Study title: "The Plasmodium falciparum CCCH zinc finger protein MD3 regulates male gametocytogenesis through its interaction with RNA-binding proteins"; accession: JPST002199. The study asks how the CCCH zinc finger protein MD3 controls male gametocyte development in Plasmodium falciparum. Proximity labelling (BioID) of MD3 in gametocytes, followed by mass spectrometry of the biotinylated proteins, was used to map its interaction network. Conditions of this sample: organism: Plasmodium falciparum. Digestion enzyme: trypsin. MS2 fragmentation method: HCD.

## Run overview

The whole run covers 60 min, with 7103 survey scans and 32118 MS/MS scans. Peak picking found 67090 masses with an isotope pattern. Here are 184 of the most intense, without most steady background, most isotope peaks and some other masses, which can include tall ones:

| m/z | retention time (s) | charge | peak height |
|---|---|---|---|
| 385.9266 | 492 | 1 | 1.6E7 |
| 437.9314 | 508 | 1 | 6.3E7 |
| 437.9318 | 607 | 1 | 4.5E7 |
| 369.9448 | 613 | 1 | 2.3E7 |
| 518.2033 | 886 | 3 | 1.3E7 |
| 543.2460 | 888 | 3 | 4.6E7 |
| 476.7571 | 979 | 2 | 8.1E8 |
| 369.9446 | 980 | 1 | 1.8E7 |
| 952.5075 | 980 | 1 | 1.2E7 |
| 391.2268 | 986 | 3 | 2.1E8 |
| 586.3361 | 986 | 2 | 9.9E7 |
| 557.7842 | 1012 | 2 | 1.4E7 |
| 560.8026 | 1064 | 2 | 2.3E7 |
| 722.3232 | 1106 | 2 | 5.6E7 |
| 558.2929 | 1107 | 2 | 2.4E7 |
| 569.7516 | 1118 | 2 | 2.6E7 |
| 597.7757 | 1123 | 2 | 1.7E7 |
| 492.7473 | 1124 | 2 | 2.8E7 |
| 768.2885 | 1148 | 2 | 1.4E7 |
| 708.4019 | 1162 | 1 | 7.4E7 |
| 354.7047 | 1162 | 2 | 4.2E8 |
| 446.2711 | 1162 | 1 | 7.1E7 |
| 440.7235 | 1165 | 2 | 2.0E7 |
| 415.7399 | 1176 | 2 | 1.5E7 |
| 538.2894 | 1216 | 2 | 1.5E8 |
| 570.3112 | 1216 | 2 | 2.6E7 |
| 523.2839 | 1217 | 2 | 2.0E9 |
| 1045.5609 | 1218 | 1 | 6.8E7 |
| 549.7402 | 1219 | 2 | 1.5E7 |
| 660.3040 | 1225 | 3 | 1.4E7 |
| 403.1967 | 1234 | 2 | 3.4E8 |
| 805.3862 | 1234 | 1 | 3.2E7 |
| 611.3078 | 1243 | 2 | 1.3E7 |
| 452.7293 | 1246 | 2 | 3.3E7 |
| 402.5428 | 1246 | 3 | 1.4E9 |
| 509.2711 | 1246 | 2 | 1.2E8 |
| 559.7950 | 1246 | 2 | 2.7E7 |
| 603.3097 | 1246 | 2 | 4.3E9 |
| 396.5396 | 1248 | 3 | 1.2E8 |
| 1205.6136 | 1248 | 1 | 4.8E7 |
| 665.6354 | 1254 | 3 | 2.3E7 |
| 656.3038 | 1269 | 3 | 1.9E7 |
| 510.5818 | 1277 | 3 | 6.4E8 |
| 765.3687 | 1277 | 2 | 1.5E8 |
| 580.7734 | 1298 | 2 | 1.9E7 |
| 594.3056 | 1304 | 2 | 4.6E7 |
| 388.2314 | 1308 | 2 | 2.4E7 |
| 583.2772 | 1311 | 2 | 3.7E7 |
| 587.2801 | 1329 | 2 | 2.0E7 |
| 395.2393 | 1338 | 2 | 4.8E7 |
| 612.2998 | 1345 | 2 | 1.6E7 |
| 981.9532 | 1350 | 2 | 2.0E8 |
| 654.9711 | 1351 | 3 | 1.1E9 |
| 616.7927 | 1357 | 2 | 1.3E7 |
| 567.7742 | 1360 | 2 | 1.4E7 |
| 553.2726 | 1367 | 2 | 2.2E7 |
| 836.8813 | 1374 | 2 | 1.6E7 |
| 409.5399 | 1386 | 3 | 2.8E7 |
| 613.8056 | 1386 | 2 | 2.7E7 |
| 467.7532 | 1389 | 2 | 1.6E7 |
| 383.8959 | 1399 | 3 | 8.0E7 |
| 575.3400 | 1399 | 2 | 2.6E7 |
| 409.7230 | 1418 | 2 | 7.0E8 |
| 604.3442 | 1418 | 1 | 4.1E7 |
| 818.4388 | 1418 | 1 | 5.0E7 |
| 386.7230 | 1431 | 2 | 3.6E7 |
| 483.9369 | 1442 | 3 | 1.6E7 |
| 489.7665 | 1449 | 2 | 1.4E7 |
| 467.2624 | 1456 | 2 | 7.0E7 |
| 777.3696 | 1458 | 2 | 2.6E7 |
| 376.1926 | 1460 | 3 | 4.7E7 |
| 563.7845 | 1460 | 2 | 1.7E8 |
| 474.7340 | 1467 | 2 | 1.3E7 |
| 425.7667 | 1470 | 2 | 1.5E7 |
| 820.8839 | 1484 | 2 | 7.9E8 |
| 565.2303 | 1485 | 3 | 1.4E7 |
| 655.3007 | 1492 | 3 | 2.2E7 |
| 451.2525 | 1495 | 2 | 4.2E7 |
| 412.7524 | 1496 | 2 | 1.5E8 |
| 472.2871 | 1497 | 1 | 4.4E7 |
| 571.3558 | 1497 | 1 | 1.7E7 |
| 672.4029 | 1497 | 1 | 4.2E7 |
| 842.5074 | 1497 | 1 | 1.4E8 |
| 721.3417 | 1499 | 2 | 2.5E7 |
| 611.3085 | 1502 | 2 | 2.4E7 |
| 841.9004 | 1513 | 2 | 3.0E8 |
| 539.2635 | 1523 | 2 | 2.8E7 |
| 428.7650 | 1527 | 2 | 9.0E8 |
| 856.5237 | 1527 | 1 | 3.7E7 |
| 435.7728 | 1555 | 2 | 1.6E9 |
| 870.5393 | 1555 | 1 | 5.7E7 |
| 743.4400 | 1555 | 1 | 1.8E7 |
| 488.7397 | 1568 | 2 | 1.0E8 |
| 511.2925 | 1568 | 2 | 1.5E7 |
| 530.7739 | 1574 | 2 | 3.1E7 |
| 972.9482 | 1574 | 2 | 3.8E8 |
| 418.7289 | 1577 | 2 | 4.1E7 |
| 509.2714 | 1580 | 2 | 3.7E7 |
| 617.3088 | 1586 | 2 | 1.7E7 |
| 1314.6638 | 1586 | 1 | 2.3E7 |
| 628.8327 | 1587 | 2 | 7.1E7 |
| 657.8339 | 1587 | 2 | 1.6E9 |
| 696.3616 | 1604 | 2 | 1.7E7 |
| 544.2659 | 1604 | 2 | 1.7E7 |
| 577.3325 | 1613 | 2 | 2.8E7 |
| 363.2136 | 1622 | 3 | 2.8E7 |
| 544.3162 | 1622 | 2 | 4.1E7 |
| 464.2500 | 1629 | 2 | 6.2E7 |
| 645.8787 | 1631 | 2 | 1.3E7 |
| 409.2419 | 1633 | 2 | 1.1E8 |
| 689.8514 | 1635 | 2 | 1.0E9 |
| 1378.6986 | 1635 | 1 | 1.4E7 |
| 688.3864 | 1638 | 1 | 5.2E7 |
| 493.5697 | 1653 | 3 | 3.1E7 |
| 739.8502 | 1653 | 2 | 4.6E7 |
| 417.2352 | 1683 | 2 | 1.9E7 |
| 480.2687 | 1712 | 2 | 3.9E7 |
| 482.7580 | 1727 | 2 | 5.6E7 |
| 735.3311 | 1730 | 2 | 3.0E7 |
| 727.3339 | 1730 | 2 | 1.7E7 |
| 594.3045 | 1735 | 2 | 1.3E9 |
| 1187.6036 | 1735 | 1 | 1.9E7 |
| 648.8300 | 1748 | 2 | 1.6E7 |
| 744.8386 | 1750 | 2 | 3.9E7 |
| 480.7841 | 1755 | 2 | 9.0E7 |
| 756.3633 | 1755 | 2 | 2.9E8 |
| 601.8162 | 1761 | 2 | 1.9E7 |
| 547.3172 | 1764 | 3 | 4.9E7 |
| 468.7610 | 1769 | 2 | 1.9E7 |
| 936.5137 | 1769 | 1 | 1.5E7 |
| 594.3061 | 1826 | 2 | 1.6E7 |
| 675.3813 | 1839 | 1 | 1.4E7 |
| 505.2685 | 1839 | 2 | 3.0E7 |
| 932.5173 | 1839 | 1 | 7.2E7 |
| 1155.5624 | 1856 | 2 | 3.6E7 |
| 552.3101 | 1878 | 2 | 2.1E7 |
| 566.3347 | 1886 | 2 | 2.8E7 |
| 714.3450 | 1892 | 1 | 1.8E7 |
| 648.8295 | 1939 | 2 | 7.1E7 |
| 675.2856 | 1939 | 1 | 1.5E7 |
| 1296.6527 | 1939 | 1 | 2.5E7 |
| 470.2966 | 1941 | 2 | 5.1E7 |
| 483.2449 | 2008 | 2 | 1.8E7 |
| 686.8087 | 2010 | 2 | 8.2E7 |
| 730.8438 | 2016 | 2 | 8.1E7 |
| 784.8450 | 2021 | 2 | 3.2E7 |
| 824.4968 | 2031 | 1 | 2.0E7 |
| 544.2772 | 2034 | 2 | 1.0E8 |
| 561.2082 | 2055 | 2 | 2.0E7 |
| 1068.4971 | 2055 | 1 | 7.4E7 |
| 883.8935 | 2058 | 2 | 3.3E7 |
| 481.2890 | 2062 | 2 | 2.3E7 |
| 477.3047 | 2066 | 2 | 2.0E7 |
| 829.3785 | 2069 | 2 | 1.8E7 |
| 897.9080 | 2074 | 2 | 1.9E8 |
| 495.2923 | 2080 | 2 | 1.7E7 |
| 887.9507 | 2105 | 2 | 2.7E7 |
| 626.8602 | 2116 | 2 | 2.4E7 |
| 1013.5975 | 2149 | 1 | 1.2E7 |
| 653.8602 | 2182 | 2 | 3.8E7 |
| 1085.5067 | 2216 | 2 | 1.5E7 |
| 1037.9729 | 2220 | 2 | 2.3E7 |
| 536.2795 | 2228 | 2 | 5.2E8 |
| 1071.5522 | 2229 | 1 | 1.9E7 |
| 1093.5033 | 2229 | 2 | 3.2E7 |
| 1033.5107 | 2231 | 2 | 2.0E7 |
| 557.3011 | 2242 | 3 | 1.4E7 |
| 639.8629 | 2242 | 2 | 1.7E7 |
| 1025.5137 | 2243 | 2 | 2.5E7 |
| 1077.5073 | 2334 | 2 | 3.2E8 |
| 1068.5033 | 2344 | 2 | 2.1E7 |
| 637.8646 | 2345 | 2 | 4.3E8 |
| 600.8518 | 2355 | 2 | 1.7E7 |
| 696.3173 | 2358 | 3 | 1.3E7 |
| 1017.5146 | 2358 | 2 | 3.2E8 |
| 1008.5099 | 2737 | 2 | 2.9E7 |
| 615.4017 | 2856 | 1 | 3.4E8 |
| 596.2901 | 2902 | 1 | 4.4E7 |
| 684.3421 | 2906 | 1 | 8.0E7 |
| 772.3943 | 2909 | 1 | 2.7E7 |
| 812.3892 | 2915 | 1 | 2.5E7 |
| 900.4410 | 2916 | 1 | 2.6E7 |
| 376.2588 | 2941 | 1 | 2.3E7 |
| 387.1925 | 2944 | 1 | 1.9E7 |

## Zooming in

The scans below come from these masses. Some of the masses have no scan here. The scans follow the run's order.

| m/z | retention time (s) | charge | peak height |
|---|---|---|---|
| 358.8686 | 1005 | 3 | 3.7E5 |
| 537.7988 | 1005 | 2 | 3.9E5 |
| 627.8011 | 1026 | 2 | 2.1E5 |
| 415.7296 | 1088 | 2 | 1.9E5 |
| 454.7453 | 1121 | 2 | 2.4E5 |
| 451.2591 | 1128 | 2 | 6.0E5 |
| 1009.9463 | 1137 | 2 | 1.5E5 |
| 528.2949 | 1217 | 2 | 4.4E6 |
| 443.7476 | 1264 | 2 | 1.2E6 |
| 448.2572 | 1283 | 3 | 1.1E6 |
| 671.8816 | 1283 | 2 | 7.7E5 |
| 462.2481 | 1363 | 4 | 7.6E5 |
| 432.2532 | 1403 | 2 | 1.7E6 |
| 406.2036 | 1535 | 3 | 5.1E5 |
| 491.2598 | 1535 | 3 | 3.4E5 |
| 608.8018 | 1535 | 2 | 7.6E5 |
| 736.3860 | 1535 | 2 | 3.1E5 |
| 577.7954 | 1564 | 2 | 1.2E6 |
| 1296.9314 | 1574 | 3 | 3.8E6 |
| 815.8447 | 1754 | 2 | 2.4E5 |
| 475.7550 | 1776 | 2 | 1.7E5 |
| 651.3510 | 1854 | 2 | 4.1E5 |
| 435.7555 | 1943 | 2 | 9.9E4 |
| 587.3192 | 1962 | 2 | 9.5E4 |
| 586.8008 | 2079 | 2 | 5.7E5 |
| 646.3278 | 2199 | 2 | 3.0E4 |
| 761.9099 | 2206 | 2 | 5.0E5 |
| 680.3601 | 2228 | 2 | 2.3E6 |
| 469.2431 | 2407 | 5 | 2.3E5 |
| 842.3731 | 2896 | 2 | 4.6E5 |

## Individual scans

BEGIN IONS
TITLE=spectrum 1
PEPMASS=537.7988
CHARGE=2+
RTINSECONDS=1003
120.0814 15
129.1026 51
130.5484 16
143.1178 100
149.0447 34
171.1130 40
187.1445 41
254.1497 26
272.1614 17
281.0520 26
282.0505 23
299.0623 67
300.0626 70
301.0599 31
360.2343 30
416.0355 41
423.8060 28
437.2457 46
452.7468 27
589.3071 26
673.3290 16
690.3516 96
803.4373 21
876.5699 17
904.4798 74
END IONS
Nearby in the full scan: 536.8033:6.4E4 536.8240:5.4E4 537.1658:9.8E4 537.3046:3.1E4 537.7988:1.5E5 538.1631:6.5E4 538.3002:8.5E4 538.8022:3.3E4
Peak identities: 143.1178 is a2 | 171.1130 is b2 | 254.1497 is b3-H2O | 272.1614 is b3 | 360.2343 is y3 | 452.7468 is y8²⁺ | 589.3071 is y5 | 673.3290 is y6-NH3 | 690.3516 is y6 | 803.4373 is y7 | 904.4798 is y8
Best match: GITITNDKGR
Probability: 0.99

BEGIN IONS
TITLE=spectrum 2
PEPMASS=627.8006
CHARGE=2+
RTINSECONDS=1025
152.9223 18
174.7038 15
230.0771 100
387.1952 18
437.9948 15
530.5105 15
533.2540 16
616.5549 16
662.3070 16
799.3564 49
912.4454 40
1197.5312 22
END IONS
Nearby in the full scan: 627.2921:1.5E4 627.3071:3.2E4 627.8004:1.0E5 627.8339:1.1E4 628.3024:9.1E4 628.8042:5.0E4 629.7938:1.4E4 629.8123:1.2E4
Peak identities: 230.0771 is b2 | 387.1952 is y3-H2O | 533.2540 is y4 | 662.3070 is y5 | 799.3564 is y6 | 912.4454 is y7
Best match: DNIIHEQEEK
Probability: 0.99

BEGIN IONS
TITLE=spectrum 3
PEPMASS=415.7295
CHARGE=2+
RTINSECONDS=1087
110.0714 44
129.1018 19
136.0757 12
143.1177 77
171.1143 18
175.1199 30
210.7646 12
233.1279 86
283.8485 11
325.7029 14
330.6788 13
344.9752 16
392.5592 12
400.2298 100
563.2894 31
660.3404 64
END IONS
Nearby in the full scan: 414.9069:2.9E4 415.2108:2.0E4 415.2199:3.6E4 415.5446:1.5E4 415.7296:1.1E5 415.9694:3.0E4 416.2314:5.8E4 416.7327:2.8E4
Peak identities: 136.0757 is imm Y | 143.1177 is a2 | 171.1143 is b2 | 175.1199 is y1 | 330.6788 is y5²⁺ | 400.2298 is y3 | 563.2894 is y4 | 660.3404 is y5
Best match: AVPYPQR
Probability: 0.75

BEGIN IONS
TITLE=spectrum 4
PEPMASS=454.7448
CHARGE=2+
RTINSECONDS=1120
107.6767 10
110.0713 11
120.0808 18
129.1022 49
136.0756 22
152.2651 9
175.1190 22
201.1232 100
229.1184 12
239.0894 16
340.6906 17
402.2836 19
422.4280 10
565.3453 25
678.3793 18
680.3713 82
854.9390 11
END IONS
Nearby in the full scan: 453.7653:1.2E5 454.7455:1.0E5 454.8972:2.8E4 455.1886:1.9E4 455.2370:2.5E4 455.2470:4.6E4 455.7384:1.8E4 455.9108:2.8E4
Peak identities: 136.0756 is imm Y | 175.1190 is y1 | 201.1232 is a2 | 229.1184 is b2 | 340.6906 is y5²⁺ | 402.2836 is y3 | 565.3453 is y4 | 680.3713 is y5
Best match: DLDYVKR
Probability: 0.80

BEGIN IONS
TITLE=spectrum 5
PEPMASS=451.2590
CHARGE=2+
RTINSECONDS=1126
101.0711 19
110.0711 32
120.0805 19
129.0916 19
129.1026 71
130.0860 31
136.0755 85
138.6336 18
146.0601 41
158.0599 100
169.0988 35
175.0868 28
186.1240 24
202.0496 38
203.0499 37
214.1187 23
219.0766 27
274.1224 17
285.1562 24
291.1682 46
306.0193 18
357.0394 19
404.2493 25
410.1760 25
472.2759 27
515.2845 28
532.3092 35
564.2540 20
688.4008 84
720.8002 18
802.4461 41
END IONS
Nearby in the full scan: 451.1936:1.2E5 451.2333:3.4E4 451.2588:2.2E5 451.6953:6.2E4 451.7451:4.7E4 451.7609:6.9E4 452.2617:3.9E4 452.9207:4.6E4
Peak identities: 101.0711 is imm Q | 129.1026 is y1-H2O | 130.0860 is y1-NH3 | 186.1240 is a2 | 214.1187 is b2 | 285.1562 is internal GVQ | 291.1682 is y3 | 404.2493 is y4 | 515.2845 is y5-NH3 | 532.3092 is y5 | 688.4008 is y7 | 802.4461 is y8
Best match: VNGVQLGSK
Probability: 0.99

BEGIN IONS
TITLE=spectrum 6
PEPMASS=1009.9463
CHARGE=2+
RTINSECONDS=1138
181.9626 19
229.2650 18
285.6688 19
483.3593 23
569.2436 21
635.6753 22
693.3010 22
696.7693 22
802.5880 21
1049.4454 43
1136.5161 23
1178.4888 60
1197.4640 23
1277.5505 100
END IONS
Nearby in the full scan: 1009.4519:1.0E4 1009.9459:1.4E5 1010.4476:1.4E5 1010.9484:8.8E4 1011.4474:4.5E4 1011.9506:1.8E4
Peak identities: 693.3010 is y6 | 1049.4454 is y9 | 1178.4888 is y10 | 1277.5505 is y11
Best match: IENNDGVVENNQMNESGR
Probability: 0.60

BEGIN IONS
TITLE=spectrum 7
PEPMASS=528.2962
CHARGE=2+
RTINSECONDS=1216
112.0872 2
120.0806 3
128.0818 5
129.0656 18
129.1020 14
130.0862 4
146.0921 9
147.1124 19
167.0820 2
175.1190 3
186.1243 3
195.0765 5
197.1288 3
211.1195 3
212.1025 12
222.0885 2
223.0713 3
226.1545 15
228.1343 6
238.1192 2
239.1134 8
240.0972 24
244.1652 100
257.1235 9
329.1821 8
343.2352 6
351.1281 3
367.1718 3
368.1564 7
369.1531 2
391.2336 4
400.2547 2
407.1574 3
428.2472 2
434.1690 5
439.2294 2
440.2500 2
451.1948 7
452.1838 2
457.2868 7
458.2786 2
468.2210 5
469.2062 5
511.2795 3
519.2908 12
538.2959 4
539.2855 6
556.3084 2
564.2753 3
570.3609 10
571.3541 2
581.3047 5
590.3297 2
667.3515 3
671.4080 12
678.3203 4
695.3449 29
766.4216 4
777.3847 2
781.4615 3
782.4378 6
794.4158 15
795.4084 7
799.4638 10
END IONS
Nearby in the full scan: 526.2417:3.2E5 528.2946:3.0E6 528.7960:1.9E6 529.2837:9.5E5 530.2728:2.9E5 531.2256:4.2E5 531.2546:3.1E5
Peak identities: 129.1020 is y1-H2O | 130.0862 is y1-NH3 | 147.1124 is y1 | 197.1288 is internal VP | 226.1545 is y2-H2O | 228.1343 is internal LN | 239.1134 is b2-H2O | 240.0972 is b2-NH3 | 244.1652 is y2 | 257.1235 is b2 | 329.1821 is internal TLN | 343.2352 is y3 | 367.1718 is b3-H2O | 368.1564 is b3-NH3 | 391.2336 is y7-H2O²⁺ | 428.2472 is internal TLNV | 440.2500 is y4-NH3 | 468.2210 is b4-H2O | 469.2062 is b4-NH3 | 519.2908 is prec-H2O²⁺ | 570.3609 is y5 | 581.3047 is b5-H2O | 671.4080 is y6 | 695.3449 is b6-H2O | 781.4615 is y7-H2O | 782.4378 is y7-NH3 | 794.4158 is b7-H2O | 799.4638 is y7
Best match: QQQTLNVPK
Probability: 0.99

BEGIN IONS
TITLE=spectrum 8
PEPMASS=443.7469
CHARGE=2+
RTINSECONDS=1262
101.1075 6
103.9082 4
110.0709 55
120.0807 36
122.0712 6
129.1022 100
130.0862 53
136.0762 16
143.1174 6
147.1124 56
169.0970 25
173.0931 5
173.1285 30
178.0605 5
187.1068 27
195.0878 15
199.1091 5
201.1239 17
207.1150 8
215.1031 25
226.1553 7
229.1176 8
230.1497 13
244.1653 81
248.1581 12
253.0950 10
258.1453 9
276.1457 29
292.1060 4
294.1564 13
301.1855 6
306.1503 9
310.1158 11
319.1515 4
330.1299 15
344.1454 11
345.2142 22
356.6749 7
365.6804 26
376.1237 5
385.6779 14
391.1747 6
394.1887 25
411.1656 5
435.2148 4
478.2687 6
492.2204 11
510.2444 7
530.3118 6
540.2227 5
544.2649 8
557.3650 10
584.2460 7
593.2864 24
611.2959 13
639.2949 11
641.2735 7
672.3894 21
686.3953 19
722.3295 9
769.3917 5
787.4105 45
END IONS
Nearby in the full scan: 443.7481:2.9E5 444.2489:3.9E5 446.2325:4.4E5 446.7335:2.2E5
Peak identities: 101.1075 is imm K | 129.1022 is y1-H2O | 130.0862 is y1-NH3 | 147.1124 is y1 | 187.1068 is a2 | 215.1031 is b2 | 226.1553 is y2-H2O | 244.1653 is y2 | 330.1299 is b3 | 344.1454 is internal DDI | 345.2142 is y3 | 557.3650 is y5 | 672.3894 is y6 | 787.4105 is y7
Best match: VDDIVTPK
Probability: 0.99

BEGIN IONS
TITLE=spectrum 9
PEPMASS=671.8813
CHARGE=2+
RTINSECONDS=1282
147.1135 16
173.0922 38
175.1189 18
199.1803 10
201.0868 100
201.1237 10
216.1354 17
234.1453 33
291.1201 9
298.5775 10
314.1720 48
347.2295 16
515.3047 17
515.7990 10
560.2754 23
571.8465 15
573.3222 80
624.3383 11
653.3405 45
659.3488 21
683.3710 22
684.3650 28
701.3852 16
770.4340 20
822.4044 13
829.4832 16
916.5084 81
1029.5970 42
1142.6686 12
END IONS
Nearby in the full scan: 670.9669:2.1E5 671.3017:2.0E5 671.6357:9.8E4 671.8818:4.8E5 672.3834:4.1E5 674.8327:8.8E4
Peak identities: 147.1135 is y1 | 173.0922 is a2 | 201.0868 is b2 | 201.1237 is internal IS | 216.1354 is y2-H2O | 234.1453 is y2 | 314.1720 is b3 | 347.2295 is y3 | 515.3047 is y9²⁺ | 571.8465 is y10²⁺ | 573.3222 is y5 | 683.3710 is y6-H2O | 684.3650 is y6-NH3 | 701.3852 is y6 | 770.4340 is b7 | 829.4832 is y7 | 916.5084 is y8 | 1029.5970 is y9 | 1142.6686 is y10
Best match: AEIISKQPELSK
Probability: 0.99

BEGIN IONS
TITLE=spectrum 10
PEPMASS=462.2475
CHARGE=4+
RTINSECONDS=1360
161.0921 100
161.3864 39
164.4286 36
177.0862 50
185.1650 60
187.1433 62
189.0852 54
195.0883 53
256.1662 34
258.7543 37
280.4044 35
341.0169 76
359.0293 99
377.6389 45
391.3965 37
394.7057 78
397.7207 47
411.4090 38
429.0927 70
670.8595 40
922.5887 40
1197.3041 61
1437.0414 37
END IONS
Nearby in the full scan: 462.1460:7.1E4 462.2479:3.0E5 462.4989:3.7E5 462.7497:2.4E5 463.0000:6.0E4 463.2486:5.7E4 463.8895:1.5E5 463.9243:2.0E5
Peak identities: nothing assigned
Best match: none found

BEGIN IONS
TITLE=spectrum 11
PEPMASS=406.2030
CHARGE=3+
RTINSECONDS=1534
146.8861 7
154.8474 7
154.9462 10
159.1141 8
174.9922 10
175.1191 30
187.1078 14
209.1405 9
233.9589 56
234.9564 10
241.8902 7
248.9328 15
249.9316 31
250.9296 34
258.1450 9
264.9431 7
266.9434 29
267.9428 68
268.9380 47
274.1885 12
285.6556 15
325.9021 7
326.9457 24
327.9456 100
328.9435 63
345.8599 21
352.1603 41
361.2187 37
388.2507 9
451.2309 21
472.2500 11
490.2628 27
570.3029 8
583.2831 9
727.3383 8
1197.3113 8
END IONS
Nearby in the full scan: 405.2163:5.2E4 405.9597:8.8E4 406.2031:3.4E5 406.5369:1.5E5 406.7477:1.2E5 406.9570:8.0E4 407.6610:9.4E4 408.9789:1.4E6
Peak identities: 175.1191 is y1 | 187.1078 is a2 | 274.1885 is y2 | 352.1603 is b3 | 361.2187 is y3 | 451.2309 is b4 | 472.2500 is y4-H2O | 490.2628 is y4 | 727.3383 is b6
Best match: DVHVFEESVR
Probability: 0.99

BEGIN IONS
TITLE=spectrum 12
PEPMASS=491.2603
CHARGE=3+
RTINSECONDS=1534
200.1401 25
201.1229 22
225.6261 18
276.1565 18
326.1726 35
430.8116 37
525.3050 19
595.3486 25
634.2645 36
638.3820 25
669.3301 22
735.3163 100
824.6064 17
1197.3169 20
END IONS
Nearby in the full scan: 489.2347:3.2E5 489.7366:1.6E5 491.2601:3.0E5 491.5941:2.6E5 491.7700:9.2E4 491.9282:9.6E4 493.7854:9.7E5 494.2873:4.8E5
Peak identities: 200.1401 is b2 | 201.1229 is internal VT | 276.1565 is y2 | 326.1726 is internal IPD | 525.3050 is b5 | 634.2645 is y5 | 638.3820 is b6 | 735.3163 is y6
Best match: AKIPDLVTDENEK
Probability: 0.99

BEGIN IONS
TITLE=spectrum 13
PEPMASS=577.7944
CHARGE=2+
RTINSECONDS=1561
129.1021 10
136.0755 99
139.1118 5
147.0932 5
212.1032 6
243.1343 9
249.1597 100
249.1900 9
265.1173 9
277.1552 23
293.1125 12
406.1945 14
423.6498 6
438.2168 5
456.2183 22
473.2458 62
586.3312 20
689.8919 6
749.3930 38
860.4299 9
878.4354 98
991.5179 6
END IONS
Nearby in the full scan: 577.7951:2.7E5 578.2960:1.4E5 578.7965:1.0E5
Peak identities: 136.0755 is imm Y | 212.1032 is internal PN | 243.1343 is internal IE | 249.1597 is a2 | 265.1173 is internal EY-CO | 277.1552 is b2 | 293.1125 is internal EY | 406.1945 is b3 | 456.2183 is y4-NH3 | 473.2458 is y4 | 586.3312 is y5 | 749.3930 is y6 | 860.4299 is y7-H2O | 878.4354 is y7 | 991.5179 is y8
Best match: YIEYIPNSR
Probability: 0.98

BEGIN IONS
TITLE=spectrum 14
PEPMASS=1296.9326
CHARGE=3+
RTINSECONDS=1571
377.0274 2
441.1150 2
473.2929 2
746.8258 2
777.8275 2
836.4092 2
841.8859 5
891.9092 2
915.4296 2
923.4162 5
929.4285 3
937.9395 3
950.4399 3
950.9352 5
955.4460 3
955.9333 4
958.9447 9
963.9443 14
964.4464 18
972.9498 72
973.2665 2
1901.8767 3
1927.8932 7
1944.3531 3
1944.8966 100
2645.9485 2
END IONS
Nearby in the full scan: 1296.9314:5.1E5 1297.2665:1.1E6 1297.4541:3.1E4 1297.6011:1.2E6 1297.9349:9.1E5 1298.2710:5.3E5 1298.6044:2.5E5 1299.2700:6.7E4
Peak identities: 841.8859 is y14-H2O²⁺ | 915.4296 is b16²⁺ | 963.9443 is b17-H2O²⁺ | 964.4464 is b17-NH3²⁺ | 972.9498 is b17²⁺ | 1927.8932 is b17-NH3 | 1944.8966 is b17
Best match: SLSAC[Carbamidomethyl]NKRVGM[Oxidation]YLEGFDPFNQSTFNNVMEQNFK
Probability: 0.60

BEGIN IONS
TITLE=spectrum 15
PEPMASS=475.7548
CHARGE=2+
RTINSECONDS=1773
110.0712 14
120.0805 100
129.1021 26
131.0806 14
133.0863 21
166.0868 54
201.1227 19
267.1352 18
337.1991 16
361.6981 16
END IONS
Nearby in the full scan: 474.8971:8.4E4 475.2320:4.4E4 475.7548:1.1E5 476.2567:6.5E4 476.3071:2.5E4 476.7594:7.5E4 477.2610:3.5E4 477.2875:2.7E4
Peak identities: 120.0805 is imm F | 166.0868 is y1
Best match: KEPAM[Oxidation]IVF
Probability: 0.50

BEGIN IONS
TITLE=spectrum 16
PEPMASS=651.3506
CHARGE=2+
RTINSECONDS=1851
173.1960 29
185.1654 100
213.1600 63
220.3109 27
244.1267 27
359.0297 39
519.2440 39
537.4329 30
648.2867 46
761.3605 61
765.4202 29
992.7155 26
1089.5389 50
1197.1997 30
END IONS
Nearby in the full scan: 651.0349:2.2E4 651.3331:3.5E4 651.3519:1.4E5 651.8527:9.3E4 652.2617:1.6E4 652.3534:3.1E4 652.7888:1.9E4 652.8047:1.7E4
Peak identities: 185.1654 is a2 | 213.1600 is b2 | 244.1267 is y2-NH3 | 519.2440 is y4 | 648.2867 is y5 | 761.3605 is y6 | 1089.5389 is y9
Best match: VLTNLLEEENK
Probability: 0.90

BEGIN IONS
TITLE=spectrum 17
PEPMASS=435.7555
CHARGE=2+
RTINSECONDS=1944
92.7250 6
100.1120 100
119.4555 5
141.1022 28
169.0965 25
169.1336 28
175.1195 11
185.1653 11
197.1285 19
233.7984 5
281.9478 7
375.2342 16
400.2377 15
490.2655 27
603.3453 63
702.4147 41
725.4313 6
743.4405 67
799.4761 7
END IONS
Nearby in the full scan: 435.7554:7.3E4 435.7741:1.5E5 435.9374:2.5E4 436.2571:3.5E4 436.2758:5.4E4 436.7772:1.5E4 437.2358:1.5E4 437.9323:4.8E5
Peak identities: 141.1022 is a2 | 169.0965 is b2 | 169.1336 is internal PV-CO | 175.1195 is y1 | 197.1285 is internal PV | 375.2342 is y3 | 400.2377 is y7²⁺ | 490.2655 is y4 | 603.3453 is y5 | 702.4147 is y6 | 799.4761 is y7
Best match: APVIDVTR
Probability: 0.99

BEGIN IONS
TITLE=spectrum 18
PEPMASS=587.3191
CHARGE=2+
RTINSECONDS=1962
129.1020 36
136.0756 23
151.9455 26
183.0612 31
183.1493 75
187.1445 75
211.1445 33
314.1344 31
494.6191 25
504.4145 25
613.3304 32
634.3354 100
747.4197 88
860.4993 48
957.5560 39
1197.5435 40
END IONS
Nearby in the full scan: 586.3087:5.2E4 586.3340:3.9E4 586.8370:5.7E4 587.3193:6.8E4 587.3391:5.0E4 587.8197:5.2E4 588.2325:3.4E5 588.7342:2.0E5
Peak identities: 183.1493 is internal PL-CO | 211.1445 is internal PL | 314.1344 is b3 | 634.3354 is y5 | 747.4197 is y6 | 860.4993 is y7 | 957.5560 is y8
Best match: TDPLIMNTIR
Probability: 0.90

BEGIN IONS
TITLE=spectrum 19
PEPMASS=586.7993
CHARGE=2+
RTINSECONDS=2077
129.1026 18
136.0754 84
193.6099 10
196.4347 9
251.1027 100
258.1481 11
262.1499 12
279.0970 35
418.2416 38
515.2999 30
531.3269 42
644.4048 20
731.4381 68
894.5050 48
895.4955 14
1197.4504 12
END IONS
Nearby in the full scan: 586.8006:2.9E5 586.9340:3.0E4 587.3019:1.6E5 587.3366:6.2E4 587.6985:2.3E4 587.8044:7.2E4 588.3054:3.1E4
Peak identities: 136.0754 is imm Y | 251.1027 is a2 | 262.1499 is y2 | 279.0970 is b2 | 418.2416 is y4 | 531.3269 is y5 | 644.4048 is y6 | 731.4381 is y7 | 894.5050 is y8
Best match: DYYSILGVSR
Probability: 0.99

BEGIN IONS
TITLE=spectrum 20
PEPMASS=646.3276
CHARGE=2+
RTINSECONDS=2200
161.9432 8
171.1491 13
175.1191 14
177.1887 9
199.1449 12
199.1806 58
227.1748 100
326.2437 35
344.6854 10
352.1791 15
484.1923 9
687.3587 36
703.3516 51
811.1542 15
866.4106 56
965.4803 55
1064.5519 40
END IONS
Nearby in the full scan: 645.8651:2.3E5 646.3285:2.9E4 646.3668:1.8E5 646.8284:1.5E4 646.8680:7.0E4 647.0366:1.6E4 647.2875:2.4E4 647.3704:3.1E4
Peak identities: nothing assigned
Best match: unidentified

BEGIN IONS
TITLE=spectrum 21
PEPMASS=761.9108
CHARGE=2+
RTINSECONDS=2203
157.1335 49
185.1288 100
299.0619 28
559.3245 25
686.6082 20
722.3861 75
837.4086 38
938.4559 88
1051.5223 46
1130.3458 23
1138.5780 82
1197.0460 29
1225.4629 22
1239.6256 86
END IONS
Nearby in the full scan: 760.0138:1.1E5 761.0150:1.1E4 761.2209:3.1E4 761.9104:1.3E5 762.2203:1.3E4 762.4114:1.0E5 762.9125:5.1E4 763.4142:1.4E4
Peak identities: 157.1335 is a2 | 185.1288 is b2 | 559.3245 is y5 | 722.3861 is y6 | 837.4086 is y7 | 938.4559 is y8 | 1138.5780 is y10 | 1239.6256 is y11
Best match: IAVTSLTDYGDVIR
Probability: 0.99

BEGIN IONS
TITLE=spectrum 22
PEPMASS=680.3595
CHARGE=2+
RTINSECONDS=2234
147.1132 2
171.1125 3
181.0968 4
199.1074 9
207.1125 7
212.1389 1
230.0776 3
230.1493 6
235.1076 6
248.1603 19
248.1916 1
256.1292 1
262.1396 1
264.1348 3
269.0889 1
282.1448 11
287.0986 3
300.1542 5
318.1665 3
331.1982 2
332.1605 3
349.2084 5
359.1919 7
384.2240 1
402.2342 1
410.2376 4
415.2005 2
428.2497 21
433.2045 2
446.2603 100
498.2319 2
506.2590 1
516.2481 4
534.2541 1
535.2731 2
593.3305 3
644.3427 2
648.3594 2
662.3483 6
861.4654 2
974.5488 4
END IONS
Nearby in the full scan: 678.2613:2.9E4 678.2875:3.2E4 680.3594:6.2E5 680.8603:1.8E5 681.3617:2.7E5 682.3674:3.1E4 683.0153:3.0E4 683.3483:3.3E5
Peak identities: 147.1132 is y1 | 230.0776 is b2 | 262.1396 is y2 | 269.0889 is b3-H2O | 287.0986 is b3 | 535.2731 is y5 | 648.3594 is y6 | 861.4654 is y8 | 974.5488 is y9
Best match: DNGVLNVISSVDK
Probability: 0.90

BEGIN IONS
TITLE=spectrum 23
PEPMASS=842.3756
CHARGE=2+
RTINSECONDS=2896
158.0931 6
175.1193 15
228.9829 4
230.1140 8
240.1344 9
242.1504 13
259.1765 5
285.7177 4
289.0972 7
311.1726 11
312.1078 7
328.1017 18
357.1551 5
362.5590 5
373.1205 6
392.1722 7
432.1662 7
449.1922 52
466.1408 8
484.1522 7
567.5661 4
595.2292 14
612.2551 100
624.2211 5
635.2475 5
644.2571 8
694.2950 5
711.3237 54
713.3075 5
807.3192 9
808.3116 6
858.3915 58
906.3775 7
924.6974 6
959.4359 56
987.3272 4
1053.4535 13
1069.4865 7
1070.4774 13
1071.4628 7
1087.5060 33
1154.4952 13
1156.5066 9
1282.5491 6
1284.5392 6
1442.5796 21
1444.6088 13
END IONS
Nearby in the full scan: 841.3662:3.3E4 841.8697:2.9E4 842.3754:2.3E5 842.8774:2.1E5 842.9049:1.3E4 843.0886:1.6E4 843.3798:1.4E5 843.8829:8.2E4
Peak identities: 158.0931 is y1-NH3 | 175.1193 is y1 | 242.1504 is b3 | 906.3775 is y8-CH4SO | 1154.4952 is y10 | 1282.5491 is y11 | 1442.5796 is y12
Best match: LGAC[Carbamidomethyl]QIAM[Oxidation]C[Carbamidomethyl]ATGMQR
Probability: 0.60
Not ruled out: LGAC[Carbamidomethyl]QIAMC[Carbamidomethyl]ATGM[Oxidation]QR 0.10
These differ only in where the modification sits.

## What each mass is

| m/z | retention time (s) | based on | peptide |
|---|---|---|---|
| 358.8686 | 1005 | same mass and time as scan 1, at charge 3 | GITITNDKGR |
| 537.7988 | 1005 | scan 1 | GITITNDKGR |
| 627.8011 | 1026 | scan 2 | DNIIHEQEEK |
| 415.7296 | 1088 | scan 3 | AVPYPQR (uncertain) |
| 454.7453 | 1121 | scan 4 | DLDYVKR (uncertain) |
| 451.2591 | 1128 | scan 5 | VNGVQLGSK |
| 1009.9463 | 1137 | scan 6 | IENNDGVVENNQMNESGR (uncertain) |
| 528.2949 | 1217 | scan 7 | QQQTLNVPK |
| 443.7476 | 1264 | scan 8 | VDDIVTPK |
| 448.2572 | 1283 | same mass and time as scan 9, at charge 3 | AEIISKQPELSK |
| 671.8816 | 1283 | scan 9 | AEIISKQPELSK |
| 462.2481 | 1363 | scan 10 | no label |
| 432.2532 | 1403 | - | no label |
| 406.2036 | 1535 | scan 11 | DVHVFEESVR |
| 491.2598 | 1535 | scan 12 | AKIPDLVTDENEK |
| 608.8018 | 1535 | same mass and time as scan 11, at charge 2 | DVHVFEESVR |
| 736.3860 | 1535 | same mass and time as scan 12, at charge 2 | AKIPDLVTDENEK |
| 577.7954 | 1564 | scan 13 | YIEYIPNSR |
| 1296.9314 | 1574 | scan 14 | SLSAC[Carbamidomethyl]NKRVGM[Oxidation]YLEGFDPFNQSTFNNVMEQNFK (uncertain) |
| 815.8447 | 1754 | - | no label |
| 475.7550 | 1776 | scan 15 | KEPAM[Oxidation]IVF (uncertain) |
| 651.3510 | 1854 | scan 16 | VLTNLLEEENK |
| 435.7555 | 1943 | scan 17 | APVIDVTR |
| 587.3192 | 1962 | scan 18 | TDPLIMNTIR |
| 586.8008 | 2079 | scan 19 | DYYSILGVSR |
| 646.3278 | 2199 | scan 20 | no label |
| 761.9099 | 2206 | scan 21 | IAVTSLTDYGDVIR |
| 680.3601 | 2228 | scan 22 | DNGVLNVISSVDK |
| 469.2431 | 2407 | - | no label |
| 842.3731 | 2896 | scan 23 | LGAC[Carbamidomethyl]QIAM[Oxidation]C[Carbamidomethyl]ATGMQR (uncertain) |